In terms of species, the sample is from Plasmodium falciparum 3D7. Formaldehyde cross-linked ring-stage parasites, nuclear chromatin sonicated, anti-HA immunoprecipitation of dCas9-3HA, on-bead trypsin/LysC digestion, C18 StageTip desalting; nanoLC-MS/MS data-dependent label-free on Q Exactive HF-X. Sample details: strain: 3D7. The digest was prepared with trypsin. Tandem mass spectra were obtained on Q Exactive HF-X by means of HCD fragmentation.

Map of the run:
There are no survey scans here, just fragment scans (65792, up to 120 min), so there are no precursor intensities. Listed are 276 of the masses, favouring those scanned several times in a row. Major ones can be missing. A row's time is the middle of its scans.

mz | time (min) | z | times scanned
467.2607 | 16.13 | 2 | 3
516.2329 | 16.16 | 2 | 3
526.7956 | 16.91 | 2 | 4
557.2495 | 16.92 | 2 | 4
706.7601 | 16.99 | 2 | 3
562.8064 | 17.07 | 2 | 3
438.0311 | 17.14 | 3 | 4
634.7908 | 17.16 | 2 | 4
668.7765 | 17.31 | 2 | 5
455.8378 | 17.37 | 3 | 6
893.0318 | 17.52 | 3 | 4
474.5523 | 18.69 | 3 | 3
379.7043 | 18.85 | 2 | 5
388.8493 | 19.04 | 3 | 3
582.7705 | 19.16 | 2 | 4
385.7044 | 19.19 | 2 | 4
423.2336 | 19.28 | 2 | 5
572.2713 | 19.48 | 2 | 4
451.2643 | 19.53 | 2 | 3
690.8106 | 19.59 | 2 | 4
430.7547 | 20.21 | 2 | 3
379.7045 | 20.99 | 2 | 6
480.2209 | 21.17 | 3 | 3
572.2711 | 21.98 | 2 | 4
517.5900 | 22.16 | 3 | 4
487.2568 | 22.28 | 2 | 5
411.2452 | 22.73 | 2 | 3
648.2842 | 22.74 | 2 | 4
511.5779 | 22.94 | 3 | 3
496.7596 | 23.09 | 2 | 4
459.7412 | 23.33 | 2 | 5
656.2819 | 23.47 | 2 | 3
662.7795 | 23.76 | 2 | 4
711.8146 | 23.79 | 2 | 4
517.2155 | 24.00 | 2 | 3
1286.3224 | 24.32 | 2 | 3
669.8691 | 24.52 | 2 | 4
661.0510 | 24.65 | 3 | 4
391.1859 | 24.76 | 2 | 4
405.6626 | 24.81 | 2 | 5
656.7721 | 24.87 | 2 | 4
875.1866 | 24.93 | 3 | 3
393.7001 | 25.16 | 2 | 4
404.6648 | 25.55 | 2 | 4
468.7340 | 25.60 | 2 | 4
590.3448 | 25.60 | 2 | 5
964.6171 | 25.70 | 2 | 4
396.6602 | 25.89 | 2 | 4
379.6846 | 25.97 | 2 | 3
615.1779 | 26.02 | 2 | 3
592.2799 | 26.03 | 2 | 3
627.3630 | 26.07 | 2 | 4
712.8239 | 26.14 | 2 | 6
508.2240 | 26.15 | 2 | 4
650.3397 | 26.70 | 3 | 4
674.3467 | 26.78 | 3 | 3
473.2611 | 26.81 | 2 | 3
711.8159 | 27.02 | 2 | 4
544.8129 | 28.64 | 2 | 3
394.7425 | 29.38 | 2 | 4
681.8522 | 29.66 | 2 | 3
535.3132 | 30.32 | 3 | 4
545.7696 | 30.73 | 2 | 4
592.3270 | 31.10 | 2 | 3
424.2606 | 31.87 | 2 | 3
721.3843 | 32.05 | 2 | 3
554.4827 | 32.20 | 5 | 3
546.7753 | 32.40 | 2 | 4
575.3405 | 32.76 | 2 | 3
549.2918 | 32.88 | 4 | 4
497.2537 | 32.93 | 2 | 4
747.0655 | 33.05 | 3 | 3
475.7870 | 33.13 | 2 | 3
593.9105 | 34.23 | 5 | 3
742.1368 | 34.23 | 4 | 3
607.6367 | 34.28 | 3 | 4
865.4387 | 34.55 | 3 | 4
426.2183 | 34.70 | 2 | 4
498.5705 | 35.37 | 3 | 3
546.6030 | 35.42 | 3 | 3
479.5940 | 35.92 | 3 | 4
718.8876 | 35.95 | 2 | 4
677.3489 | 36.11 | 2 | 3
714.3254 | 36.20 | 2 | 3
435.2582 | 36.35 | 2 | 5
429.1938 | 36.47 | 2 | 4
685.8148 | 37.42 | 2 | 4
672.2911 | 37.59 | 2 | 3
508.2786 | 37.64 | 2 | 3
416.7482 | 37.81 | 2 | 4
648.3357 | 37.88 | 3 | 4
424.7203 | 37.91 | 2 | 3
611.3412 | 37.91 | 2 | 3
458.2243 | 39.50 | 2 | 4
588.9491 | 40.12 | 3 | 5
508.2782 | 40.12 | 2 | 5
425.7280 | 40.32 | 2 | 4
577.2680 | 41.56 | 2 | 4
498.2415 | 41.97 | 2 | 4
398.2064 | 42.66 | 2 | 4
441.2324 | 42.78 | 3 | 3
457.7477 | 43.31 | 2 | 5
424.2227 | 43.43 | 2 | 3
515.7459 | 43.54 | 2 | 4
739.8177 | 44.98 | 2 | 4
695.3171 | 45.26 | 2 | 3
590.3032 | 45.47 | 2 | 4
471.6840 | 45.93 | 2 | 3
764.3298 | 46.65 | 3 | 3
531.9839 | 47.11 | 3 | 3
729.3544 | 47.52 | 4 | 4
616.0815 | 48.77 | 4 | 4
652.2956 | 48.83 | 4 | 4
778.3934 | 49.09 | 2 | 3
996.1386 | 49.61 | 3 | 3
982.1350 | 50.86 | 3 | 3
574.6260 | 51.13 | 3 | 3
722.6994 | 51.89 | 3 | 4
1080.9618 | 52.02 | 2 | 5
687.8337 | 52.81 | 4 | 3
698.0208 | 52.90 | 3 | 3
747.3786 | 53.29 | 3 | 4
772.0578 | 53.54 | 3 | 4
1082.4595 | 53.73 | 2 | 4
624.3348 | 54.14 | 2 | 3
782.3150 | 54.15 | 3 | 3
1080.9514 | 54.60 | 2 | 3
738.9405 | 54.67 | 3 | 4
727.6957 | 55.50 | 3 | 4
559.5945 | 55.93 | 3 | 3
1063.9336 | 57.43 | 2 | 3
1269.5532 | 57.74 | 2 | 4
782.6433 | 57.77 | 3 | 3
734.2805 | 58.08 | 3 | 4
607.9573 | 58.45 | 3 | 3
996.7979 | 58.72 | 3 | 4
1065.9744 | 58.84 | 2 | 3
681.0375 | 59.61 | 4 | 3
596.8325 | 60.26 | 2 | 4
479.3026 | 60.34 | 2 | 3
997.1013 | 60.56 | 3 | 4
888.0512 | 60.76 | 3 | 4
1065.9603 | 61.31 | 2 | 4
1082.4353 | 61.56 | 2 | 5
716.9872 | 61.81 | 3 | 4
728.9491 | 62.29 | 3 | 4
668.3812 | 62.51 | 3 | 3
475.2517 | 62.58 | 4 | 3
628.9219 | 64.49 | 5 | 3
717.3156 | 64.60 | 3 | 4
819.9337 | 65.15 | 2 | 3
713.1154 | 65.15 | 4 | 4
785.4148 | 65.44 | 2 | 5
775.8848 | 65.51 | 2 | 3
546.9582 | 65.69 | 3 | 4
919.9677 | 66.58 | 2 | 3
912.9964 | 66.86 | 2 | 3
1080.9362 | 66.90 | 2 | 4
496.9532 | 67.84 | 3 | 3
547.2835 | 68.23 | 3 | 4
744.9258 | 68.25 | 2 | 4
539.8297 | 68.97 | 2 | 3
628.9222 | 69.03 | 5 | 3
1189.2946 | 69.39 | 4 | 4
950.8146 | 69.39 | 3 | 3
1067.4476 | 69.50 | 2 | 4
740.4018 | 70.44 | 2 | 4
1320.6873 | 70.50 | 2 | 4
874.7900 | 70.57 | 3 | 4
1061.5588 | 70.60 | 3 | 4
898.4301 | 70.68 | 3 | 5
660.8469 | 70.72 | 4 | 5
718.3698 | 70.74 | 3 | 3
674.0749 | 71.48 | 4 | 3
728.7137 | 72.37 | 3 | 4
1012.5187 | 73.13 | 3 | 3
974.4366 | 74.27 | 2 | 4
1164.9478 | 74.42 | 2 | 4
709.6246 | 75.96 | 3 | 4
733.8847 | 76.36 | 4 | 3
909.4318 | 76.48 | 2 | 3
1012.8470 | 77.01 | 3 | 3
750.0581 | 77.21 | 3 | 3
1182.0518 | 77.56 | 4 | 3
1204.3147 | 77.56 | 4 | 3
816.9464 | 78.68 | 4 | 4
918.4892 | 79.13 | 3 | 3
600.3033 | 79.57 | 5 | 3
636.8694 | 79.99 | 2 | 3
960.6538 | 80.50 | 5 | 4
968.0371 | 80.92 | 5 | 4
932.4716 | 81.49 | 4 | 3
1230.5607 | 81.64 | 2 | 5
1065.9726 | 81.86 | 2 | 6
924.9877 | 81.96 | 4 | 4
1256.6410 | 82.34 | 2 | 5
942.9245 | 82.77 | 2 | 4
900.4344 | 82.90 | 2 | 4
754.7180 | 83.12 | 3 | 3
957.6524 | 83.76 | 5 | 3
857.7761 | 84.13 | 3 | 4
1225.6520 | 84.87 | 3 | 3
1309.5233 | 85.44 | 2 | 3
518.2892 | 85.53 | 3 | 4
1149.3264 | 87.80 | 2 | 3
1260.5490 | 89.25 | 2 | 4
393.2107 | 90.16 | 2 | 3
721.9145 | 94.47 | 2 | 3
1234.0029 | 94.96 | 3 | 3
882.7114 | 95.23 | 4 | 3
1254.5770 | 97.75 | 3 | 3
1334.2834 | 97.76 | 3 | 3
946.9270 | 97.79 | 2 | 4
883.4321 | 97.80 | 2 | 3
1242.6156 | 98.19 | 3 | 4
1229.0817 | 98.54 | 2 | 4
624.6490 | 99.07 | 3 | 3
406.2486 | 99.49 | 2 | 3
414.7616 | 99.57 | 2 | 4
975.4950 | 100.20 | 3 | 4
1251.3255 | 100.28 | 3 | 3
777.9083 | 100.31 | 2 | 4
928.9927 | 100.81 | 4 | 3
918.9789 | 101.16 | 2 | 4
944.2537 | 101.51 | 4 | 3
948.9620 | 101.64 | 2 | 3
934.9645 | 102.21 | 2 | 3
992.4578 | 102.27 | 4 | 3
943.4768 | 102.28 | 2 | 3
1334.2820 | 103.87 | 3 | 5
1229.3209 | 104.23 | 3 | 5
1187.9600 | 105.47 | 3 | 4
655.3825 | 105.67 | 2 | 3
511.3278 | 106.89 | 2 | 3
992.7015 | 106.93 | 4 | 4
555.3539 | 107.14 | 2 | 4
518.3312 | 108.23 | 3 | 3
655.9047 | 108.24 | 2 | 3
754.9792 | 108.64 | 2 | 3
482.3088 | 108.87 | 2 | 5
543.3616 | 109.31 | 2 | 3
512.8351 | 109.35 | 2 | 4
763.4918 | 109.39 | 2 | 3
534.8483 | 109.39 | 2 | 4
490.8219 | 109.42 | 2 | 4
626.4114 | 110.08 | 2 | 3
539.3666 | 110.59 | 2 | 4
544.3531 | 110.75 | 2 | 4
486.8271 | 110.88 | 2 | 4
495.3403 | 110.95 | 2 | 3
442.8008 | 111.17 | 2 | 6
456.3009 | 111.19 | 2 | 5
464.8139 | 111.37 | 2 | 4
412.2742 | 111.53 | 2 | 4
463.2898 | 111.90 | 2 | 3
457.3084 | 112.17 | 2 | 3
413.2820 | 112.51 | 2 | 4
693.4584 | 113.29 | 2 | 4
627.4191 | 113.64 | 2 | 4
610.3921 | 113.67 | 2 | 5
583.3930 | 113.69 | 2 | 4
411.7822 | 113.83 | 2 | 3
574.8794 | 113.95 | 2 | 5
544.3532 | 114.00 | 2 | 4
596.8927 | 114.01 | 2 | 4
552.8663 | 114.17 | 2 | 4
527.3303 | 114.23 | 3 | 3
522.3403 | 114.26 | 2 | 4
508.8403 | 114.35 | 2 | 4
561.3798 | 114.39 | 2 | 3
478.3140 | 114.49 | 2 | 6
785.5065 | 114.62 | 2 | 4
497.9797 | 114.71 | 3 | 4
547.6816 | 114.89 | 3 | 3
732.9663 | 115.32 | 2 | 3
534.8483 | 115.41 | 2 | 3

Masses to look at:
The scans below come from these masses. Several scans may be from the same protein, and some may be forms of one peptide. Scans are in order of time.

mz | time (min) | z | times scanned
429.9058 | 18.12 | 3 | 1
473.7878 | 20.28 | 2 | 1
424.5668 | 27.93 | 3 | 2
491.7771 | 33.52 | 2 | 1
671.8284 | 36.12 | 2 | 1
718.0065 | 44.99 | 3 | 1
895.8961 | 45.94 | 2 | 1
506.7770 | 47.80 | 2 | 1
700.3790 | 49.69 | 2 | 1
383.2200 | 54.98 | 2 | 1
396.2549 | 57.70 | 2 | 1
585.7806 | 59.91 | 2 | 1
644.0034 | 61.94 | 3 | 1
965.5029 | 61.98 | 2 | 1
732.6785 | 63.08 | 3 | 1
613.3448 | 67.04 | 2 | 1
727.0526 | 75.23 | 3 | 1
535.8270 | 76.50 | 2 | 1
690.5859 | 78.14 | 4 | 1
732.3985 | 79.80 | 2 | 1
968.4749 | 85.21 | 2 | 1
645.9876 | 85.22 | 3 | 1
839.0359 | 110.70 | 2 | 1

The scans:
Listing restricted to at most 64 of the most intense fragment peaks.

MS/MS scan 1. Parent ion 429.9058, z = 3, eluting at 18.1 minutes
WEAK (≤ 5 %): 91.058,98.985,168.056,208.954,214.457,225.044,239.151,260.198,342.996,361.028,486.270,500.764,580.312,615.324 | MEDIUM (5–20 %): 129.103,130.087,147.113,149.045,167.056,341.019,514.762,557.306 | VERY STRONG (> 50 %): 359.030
What it could be: unassigned

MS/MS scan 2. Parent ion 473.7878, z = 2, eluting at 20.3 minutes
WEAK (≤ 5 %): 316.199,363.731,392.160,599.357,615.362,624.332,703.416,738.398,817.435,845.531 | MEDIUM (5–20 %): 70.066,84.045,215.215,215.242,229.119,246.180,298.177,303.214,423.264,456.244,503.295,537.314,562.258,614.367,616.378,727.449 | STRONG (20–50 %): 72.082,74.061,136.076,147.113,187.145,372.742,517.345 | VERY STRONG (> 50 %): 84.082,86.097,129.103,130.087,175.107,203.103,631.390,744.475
What it could be:
1. TTINTIRK | 99%
Identified fragments: {"86.097": "Imm-L/I", "631.390": "y5", "129.103": "y1-H2O", "203.103": "b2", "175.107": "a2", "84.082": "Imm-K-NH3", "744.475": "y6", "130.087": "y1-NH3", "147.113": "y1", "372.742": "y6^2", "517.345": "y4", "74.061": "a1", "298.177": "b3-H2O", "423.264": "y7^2", "614.367": "y5-NH3", "303.214": "y2", "727.449": "y6-NH3", "316.199": "y5^2", "845.531": "y7"}

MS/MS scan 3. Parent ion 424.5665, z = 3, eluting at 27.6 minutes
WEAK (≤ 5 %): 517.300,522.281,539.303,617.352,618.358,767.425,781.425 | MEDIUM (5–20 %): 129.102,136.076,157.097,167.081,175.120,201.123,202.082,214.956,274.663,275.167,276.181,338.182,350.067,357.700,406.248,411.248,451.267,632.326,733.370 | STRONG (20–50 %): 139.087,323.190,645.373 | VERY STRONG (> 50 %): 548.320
What it could be:
1. KYNVDIQHVR | 90%
Identified fragments: {"175.120": "y1", "136.076": "Imm-Y", "411.248": "y3", "767.425": "y6", "539.303": "y4", "522.281": "y4-NH3"}

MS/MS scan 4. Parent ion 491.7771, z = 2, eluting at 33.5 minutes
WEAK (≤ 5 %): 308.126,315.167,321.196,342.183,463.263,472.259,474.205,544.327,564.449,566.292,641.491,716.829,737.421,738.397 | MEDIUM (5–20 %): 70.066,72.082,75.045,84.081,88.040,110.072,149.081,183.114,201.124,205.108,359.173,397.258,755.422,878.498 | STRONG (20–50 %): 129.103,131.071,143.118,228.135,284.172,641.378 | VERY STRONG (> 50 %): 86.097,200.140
What it could be:
1. NINPFIHK | 99%
Identified fragments: {"200.140": "a2", "86.097": "Imm-L/I", "129.103": "y1-H2O", "641.378": "y5", "228.135": "b2", "284.172": "y2", "84.081": "Imm-K-NH3", "755.422": "y6", "110.072": "Imm-H", "70.066": "Imm-P", "359.173": "NPF internal", "397.258": "y3", "472.259": "INPF internal", "738.397": "y6-NH3", "544.327": "y4", "342.183": "b3", "321.196": "y5^2"}

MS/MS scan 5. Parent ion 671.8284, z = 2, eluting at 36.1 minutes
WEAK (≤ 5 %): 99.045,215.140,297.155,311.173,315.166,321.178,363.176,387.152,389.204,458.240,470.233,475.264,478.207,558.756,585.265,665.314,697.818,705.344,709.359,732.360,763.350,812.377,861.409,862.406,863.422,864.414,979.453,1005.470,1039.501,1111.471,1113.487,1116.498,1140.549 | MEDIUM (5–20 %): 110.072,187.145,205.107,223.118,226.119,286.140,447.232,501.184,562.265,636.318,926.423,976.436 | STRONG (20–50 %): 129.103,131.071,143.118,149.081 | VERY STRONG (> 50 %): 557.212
What it could be:
1. TTTINFENTSSK | 90%
Identified fragments: {"129.103": "y1-H2O", "286.140": "b3-H2O", "926.423": "y8", "562.265": "y10-NH3^2", "1140.549": "y10", "812.377": "y7", "665.314": "y6", "1039.501": "y9", "321.178": "y3", "1005.470": "b9-NH3"}

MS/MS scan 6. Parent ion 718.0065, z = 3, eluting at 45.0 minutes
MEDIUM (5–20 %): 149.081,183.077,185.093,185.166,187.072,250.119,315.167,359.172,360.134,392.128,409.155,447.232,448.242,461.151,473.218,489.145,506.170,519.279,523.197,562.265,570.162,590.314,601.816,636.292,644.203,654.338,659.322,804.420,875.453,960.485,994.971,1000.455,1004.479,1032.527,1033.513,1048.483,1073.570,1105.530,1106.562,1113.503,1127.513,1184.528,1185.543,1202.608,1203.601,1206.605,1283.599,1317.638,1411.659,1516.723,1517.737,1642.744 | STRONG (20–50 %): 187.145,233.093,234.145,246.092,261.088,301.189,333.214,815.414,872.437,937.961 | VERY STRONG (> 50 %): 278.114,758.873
What it could be:
1. YNMNIAQDEINRQNDVSK | 99%
Identified fragments: {"278.114": "b2", "758.873": "y13^2", "937.961": "y16^2", "872.437": "y15^2", "815.414": "y14^2", "234.145": "y2", "246.092": "NM internal", "261.088": "b2-NH3", "333.214": "y3", "250.119": "a2", "506.170": "b4-NH3", "448.242": "y4", "994.971": "y17^2", "659.322": "y11^2", "1317.638": "y11", "409.155": "b3", "960.485": "y8", "523.197": "b4", "360.134": "NMN internal", "1517.737": "y13+i", "601.816": "y10^2", "392.128": "b3-NH3", "473.218": "NMNI internal", "1516.723": "y13", "1203.601": "y10+i", "1073.570": "y9", "1202.608": "y10"}

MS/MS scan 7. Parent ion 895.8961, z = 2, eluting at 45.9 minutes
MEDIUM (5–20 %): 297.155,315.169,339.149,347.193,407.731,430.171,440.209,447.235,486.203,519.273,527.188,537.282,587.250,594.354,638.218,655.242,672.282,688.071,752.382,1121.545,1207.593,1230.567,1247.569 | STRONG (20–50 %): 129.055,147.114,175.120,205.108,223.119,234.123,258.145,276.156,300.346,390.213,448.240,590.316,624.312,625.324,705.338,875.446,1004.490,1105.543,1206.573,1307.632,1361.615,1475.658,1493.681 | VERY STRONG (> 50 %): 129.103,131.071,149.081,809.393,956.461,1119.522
What it could be:
1. NSNNNQYFGQSFTNR | 99%
Identified fragments: {"956.461": "y8", "809.393": "y7", "1119.522": "y9", "624.312": "y5", "390.213": "y3", "1475.658": "y12", "1361.615": "y11", "175.120": "y1", "519.273": "y4-H2O", "752.382": "y6", "527.188": "b5-NH3", "1247.569": "y10", "537.282": "y4", "1230.567": "y10-NH3", "655.242": "b6-NH3", "672.282": "b6", "430.171": "b4"}

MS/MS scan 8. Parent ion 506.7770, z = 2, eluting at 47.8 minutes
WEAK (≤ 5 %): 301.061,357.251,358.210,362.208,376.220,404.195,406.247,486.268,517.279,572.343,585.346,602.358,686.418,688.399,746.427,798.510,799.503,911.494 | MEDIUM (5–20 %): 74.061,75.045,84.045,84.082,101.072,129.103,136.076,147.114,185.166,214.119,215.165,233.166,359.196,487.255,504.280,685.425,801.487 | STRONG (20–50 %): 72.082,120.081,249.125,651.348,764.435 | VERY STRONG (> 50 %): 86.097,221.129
What it could be:
1. TFLFQQTK | 99%
Identified fragments: {"221.129": "a2", "86.097": "Imm-L/I", "249.125": "b2", "764.435": "y6", "120.081": "Imm-F", "651.348": "y5", "129.103": "y1-H2O", "147.114": "y1", "101.072": "Imm-Q", "84.082": "Imm-K-NH3", "487.255": "y4-NH3", "74.061": "a1", "84.045": "Imm-Q-NH3", "359.196": "y3-NH3", "504.280": "y4", "376.220": "y3", "486.268": "y4-H2O", "358.210": "y3-H2O", "362.208": "b3", "404.195": "FQQ internal", "517.279": "LFQQ internal", "746.427": "y6-H2O", "911.494": "y7"}

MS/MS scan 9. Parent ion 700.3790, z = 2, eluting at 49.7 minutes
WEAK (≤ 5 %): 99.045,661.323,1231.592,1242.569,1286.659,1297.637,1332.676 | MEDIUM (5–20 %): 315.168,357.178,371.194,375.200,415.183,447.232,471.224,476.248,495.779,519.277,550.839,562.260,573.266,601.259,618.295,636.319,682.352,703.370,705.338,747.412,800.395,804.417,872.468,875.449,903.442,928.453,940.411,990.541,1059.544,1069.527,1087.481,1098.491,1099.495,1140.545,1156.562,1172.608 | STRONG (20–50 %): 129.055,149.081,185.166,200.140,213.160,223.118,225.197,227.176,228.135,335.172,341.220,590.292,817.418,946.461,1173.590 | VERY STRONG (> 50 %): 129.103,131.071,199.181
What it could be:
1. IINLENINTNNK | 99%
Identified fragments: {"199.181": "a2", "129.103": "y1-H2O", "341.220": "b3", "227.176": "b2", "1173.590": "y10", "946.461": "y8", "817.418": "y7", "590.292": "y5", "1059.544": "y9", "476.248": "y4", "357.178": "NLE internal", "573.266": "y5-NH3", "1156.562": "y10-NH3", "703.370": "y6", "375.200": "y3", "928.453": "y8-H2O", "471.224": "NLEN internal", "800.395": "y7-NH3"}

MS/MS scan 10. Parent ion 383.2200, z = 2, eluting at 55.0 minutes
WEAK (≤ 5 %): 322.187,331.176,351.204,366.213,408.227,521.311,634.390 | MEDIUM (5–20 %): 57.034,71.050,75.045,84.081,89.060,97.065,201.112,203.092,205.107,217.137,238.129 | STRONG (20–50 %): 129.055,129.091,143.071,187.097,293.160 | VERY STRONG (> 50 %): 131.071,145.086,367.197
What it could be:
1. MLLGFGK | 90%
Identified fragments: {"217.137": "a2", "84.081": "Imm-K-NH3", "521.311": "y5", "408.227": "y4", "351.204": "y3", "634.390": "y6"}

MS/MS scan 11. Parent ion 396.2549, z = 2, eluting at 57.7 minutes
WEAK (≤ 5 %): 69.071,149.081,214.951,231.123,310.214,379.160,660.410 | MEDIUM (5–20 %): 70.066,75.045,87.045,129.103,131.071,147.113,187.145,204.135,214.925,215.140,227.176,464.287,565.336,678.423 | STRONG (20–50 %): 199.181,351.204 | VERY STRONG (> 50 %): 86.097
What it could be:
1. ILTIFGK | 98%
Identified fragments: {"86.097": "Imm-L/I", "199.181": "a2", "351.204": "y3", "565.336": "y5", "204.135": "y2", "678.423": "y6", "129.103": "y1-H2O", "187.145": "LT-CO internal", "215.140": "LT internal", "227.176": "b2", "147.113": "y1", "464.287": "y4", "310.214": "b3-H2O", "660.410": "y6-H2O"}

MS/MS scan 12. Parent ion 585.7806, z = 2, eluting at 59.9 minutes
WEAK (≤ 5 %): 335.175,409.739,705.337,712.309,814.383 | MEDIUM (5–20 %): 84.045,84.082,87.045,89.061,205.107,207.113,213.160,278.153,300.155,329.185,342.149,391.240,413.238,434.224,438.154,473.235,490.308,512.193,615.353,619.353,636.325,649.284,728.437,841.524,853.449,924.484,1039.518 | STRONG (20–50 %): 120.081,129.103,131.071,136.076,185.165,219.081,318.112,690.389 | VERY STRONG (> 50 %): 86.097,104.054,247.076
What it could be:
1. MDAYAEVLMK | 99%
Identified fragments: {"86.097": "Imm-L/I", "104.054": "Imm-M", "247.076": "b2", "129.103": "y1-H2O", "136.076": "Imm-Y", "185.165": "VL-CO internal", "690.389": "y6", "318.112": "b3", "219.081": "a2", "924.484": "y8", "853.449": "y7", "84.082": "Imm-K-NH3", "278.153": "y2", "1039.518": "y9", "391.240": "y3", "213.160": "VL internal", "84.045": "Imm-E-H2O", "490.308": "y4", "619.353": "y5", "300.155": "AEV internal", "413.238": "AEVL internal"}

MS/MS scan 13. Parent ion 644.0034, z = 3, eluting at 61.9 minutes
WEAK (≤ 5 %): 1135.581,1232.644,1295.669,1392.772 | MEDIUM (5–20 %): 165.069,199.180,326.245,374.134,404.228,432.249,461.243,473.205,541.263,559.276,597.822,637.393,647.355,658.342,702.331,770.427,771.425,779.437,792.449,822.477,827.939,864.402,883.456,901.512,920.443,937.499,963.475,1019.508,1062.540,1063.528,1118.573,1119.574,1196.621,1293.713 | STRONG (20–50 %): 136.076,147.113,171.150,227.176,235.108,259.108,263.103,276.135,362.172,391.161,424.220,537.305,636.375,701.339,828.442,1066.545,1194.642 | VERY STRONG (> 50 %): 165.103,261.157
What it could be:
1. FQDFVVKEDSVVLYNK | 99%
Identified fragments: {"261.157": "y2", "263.103": "DF internal", "424.220": "y3", "537.305": "y4", "276.135": "b2", "136.076": "Imm-Y", "636.375": "y5", "362.172": "DFV internal", "391.161": "b3", "1066.545": "y9", "259.108": "b2-NH3", "1194.642": "y10", "147.113": "y1", "235.108": "DF-CO internal", "828.442": "y14^2+i", "1293.713": "y11", "937.499": "y8", "827.939": "y14^2", "597.822": "y10^2", "883.456": "b15-H2O^2", "822.477": "y7", "647.355": "y11^2", "374.134": "b3-NH3", "770.427": "y13^2", "461.243": "DFVV internal", "1392.772": "y12"}

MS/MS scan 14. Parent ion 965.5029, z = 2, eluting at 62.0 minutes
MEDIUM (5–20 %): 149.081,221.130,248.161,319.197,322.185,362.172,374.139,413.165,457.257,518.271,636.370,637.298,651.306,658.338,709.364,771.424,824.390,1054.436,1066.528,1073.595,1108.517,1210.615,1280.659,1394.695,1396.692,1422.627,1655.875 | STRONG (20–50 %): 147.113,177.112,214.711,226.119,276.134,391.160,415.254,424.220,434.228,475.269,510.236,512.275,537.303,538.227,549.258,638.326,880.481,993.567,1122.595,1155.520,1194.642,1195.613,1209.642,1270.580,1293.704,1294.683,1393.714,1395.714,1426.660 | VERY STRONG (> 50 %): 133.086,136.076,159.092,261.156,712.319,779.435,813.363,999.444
The same neutral mass as scan 13, at another charge and at about the same time. The peaks in common include that scan's y1, y2, y3, y4, y5, y9, y10 and y11.
What it could be:
1. FQDFVVKEDSVVLYNK | 99%
Identified fragments: {"136.076": "Imm-Y", "261.156": "y2", "391.160": "b3", "424.220": "y3", "537.303": "y4", "1194.642": "y10", "276.134": "b2", "147.113": "y1", "1293.704": "y11", "510.236": "a4", "538.227": "b4", "1393.714": "b12", "637.298": "b5", "1066.528": "y9", "362.172": "DFV internal", "636.370": "y5", "374.139": "b3-NH3", "1108.517": "b9"}

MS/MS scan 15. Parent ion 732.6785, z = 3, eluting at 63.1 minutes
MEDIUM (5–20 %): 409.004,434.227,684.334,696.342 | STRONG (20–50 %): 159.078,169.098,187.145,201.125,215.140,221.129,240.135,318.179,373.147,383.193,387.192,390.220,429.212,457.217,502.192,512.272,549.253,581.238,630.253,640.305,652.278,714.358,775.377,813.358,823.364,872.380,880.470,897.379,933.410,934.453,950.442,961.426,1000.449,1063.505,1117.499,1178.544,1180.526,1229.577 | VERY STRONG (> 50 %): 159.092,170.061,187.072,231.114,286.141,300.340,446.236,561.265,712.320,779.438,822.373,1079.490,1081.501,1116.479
What it could be:
1. QFNEELEKDIQNFDQNGK | 90%
Identified fragments: {"822.373": "y7", "1116.479": "b9-NH3", "446.236": "y4", "561.265": "y5", "318.179": "y3", "373.147": "b3-NH3", "933.410": "y8-NH3", "1063.505": "y9", "950.442": "y8", "429.212": "y4-NH3", "872.380": "b7-H2O", "630.253": "b5-H2O", "502.192": "b4-NH3", "1178.544": "y10", "1229.577": "b10-NH3"}

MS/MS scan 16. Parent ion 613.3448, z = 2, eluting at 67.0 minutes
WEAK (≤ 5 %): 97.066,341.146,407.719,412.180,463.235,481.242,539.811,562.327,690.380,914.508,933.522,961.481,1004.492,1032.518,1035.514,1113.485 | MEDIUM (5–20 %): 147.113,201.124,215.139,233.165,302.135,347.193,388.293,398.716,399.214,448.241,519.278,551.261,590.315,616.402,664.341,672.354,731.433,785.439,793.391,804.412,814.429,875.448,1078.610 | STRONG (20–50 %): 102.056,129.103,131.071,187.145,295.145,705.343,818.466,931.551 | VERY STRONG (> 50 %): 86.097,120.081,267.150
What it could be:
1. FFLSDLDKLK | 99%
Identified fragments: {"120.081": "Imm-F", "267.150": "a2", "86.097": "Imm-L/I", "295.145": "b2", "129.103": "y1-H2O", "931.551": "y8", "818.466": "y7", "147.113": "y1", "731.433": "y6", "388.293": "y3", "201.124": "LS internal", "616.402": "y5", "1078.610": "y9", "539.811": "y9^2"}
Apparently also in the isolation window: TLKGETTTEAVDAATAEK/3 at m/z 612.65, with b2 215.139, y3 347.193, y4 448.241, y5 519.278, y6 590.315, y7 705.343, y8 804.412, y9 875.448, b9 961.481, y10 1004.492, b10 1032.518

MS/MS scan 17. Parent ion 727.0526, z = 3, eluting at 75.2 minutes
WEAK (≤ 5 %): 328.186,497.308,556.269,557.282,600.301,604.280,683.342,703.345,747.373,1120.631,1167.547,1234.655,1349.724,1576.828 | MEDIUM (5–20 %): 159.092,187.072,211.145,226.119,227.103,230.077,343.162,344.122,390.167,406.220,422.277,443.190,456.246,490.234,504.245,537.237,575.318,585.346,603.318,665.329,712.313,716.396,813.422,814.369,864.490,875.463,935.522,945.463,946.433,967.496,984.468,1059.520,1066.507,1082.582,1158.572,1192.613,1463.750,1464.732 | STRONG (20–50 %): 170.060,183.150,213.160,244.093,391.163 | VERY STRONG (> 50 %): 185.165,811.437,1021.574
What it could be:
1. IVDQFINDNVPIPEYFKK | 99%
Identified fragments: {"1021.574": "y8", "811.437": "y6", "185.165": "a2", "183.150": "PI-CO internal", "213.160": "b2", "244.093": "DQ internal", "391.163": "DQF internal", "603.318": "b5", "230.077": "ND internal", "390.167": "PEY internal", "211.145": "PI internal", "585.346": "y4", "665.329": "PEYFK internal", "1059.520": "b9", "537.237": "PEYF internal", "490.234": "VDQF internal", "227.103": "PE internal", "422.277": "y3", "716.396": "b6", "504.245": "DQFI internal", "406.220": "y6^2", "1463.750": "y12", "813.422": "b7-NH3", "344.122": "NDN internal", "443.190": "NDNV internal", "945.463": "b8", "456.246": "b4", "343.162": "VDQ internal", "575.318": "a5", "1158.572": "b10", "747.373": "PIPEYF internal", "328.186": "b3", "600.301": "PIPEY internal", "1576.828": "y13", "1349.724": "y11", "1120.631": "y9"}

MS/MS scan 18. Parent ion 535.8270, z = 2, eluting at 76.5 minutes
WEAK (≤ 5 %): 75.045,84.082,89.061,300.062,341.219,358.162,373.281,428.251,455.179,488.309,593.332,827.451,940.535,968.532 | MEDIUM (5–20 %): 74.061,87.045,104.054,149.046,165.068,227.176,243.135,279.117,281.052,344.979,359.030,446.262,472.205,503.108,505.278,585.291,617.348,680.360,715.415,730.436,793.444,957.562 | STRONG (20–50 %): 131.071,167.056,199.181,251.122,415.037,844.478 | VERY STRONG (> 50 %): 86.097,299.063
What it could be:
1. ILNIEDIIK | 99%
Identified fragments: {"86.097": "Imm-L/I", "199.181": "a2", "844.478": "y7", "227.176": "b2", "793.444": "b7-H2O", "680.360": "b6-H2O", "617.348": "y5", "472.205": "NIED internal", "730.436": "y6", "957.562": "y8", "358.162": "IED internal", "488.309": "y4", "84.082": "Imm-K-NH3", "341.219": "b3", "940.535": "y8-NH3", "827.451": "y7-NH3", "373.281": "y3"}

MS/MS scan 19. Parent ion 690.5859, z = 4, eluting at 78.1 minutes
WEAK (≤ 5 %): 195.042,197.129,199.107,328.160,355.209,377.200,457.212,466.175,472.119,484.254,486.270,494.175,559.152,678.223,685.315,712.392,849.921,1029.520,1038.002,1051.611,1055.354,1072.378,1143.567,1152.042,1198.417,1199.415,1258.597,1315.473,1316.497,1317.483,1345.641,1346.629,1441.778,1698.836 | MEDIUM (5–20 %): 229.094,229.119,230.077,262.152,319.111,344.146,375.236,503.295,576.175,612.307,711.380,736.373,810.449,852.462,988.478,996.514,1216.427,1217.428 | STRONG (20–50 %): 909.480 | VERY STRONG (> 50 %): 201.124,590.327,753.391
What it could be:
1. DLDINNVNYEEEMEKIVVQEAHK | 99%
Identified fragments: {"201.124": "a2", "344.146": "b3", "229.119": "b2", "988.478": "y16^2", "711.380": "y6", "810.449": "y7", "612.307": "y5", "849.921": "y14^2", "355.209": "y3", "328.160": "NNV internal", "685.315": "b6", "484.254": "y4", "1051.611": "y9", "1038.002": "y17^2", "1152.042": "y19^2", "1698.836": "y14"}

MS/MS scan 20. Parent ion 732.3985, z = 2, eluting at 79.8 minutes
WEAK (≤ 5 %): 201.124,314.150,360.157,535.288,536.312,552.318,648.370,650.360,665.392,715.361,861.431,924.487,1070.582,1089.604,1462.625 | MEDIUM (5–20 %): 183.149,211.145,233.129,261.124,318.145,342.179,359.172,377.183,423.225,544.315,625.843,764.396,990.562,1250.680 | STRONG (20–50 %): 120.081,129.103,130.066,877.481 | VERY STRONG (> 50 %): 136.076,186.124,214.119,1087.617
What it could be:
1. NVYPILNNLFEK | 99%
Identified fragments: {"186.124": "a2", "214.119": "b2", "1087.617": "y9", "136.076": "Imm-Y", "129.103": "y1-H2O", "120.081": "Imm-F", "877.481": "y7", "377.183": "b3", "1250.680": "y10", "183.149": "PI-CO internal", "764.396": "y6", "544.315": "y9^2", "990.562": "y8", "211.145": "PI internal", "625.843": "y10^2", "423.225": "y3", "342.179": "LNN internal", "359.172": "b3-H2O", "233.129": "YP-CO internal", "261.124": "YP internal", "536.312": "y4", "360.157": "b3-NH3", "1070.582": "y9-NH3", "552.318": "PILNN internal"}

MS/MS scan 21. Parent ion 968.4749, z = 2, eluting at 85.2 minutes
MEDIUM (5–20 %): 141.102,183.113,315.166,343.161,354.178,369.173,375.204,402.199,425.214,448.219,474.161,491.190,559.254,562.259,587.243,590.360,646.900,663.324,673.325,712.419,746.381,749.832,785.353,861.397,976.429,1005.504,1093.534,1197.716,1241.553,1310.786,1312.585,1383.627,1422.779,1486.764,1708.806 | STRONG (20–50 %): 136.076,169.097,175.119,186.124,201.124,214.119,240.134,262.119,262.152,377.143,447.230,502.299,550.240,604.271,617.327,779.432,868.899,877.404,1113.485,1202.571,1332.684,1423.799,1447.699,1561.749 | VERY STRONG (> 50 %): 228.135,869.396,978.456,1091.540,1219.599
What it could be:
1. INFNDIQLTMEDEVVR | 99%
Identified fragments: {"1219.599": "y10", "978.456": "y8", "1091.540": "y9", "228.135": "b2", "877.404": "y7", "1332.684": "y11", "377.143": "FND internal", "604.271": "b5", "502.299": "y4", "1202.571": "y10-NH3", "175.119": "y1", "617.327": "y5", "262.119": "NF internal", "1561.749": "y13", "1447.699": "y12", "587.243": "b5-NH3", "491.190": "NFND internal", "1708.806": "y14", "375.204": "b3", "343.161": "NDI internal"}

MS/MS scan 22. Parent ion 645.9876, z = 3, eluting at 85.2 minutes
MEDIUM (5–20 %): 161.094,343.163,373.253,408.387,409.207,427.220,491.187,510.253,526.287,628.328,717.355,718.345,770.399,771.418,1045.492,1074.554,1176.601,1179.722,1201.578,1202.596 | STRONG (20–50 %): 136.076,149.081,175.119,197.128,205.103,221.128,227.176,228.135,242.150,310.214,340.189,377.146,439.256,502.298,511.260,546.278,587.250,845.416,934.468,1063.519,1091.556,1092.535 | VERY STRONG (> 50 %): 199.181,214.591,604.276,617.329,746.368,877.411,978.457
The same neutral mass as scan 21, at another charge and at about the same time. Recurring here: scan 21's b2, b5, y1, y4, y5, y7, y8 and y9.
What it could be:
1. INFNDIQLTMEDEVVR | 99%
Identified fragments: {"877.411": "y7", "746.368": "y6", "978.457": "y8", "604.276": "b5", "617.329": "y5", "175.119": "y1", "1091.556": "y9", "228.135": "b2", "502.298": "y4", "377.146": "FND internal", "845.416": "b7", "242.150": "IQ internal", "587.250": "b5-NH3", "546.278": "y9^2", "373.253": "y3", "491.187": "NFND internal", "343.163": "NDI internal", "1201.578": "y10-H2O", "717.355": "b6"}

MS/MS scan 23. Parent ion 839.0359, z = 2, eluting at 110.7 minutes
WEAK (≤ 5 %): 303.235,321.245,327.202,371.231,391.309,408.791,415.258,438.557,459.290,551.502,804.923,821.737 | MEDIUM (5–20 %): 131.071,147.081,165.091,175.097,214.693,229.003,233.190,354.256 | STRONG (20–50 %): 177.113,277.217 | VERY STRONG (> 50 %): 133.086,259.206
What it could be: no confident match

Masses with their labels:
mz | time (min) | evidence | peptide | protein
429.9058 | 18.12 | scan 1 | unassigned | -
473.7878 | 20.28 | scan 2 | TTINTIRK | Rhoptry neck protein 3 (Q8I4R5)
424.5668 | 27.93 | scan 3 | KYNVDIQHVR | Rhoptry neck protein 3 (Q8I4R5)
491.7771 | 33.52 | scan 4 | NINPFIHK | Rhoptry neck protein 3 (Q8I4R5)
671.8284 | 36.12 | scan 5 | TTTINFENTSSK | Uncharacterized protein (Q8I414)
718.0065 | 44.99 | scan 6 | YNMNIAQDEINRQNDVSK | Rhoptry neck protein 3 (Q8I4R5)
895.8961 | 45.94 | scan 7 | NSNNNQYFGQSFTNR | Uncharacterized protein (Q8I414)
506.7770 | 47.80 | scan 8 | TFLFQQTK | Fumarate hydratase (Q8I2N6)
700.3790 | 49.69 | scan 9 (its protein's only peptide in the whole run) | IINLENINTNNK | J domain-containing protein (Q8IHU4) (rests on one peptide)
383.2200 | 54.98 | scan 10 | MLLGFGK | Rhoptry neck protein 3 (Q8I4R5)
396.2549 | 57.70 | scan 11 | ILTIFGK | RNA-binding protein, putative (C6KSP9)
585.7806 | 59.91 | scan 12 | MDAYAEVLMK | Fumarate hydratase (Q8I2N6)
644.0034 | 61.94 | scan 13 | FQDFVVKEDSVVLYNK | Rhoptry neck protein 3 (Q8I4R5)
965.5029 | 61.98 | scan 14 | FQDFVVKEDSVVLYNK | Rhoptry neck protein 3 (Q8I4R5)
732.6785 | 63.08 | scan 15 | QFNEELEKDIQNFDQNGK | Coatomer subunit beta' (Q8I390)
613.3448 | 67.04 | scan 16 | FFLSDLDKLK | Rhoptry neck protein 3 (Q8I4R5)
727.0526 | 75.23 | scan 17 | IVDQFINDNVPIPEYFKK | Fumarate hydratase (Q8I2N6)
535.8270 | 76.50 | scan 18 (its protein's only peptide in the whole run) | ILNIEDIIK | CCR4-NOT transcription complex subunit 4, putative (Q8I569) (rests on one peptide)
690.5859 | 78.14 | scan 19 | DLDINNVNYEEEMEKIVVQEAHK | Rhoptry neck protein 3 (Q8I4R5)
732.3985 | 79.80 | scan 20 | NVYPILNNLFEK | Rhoptry neck protein 3 (Q8I4R5)
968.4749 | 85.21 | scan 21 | INFNDIQLTMEDEVVR | Rhoptry neck protein 3 (Q8I4R5)
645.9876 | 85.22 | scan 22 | INFNDIQLTMEDEVVR | Rhoptry neck protein 3 (Q8I4R5)
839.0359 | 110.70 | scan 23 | unassigned | -

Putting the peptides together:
- Scans 2, 3, 4, 6, 10, 13, 14, 16, 19, 20, 21 and 22: 10 peptides of Rhoptry neck protein 3 (PF3D7_1252100, Q8I4R5). These scans cover residues 362-373, 656-663, 666-688, 703-718, 1003-1018, 1212-1218, 1317-1326, 1462-1471, 1733-1750 and 1933-1940 of its 2215 residues.
- Scans 5 and 7: 2 peptides of Uncharacterized protein (PF3D7_0508900, Q8I414). These scans cover residues 1592-1606 and 1627-1638 of its 3134 residues.
- Scans 8, 12 and 17: 3 peptides of Fumarate hydratase (PF3D7_0927300, Q8I2N6). These scans cover residues 331-338, 539-556 and 584-593 of its 681 residues.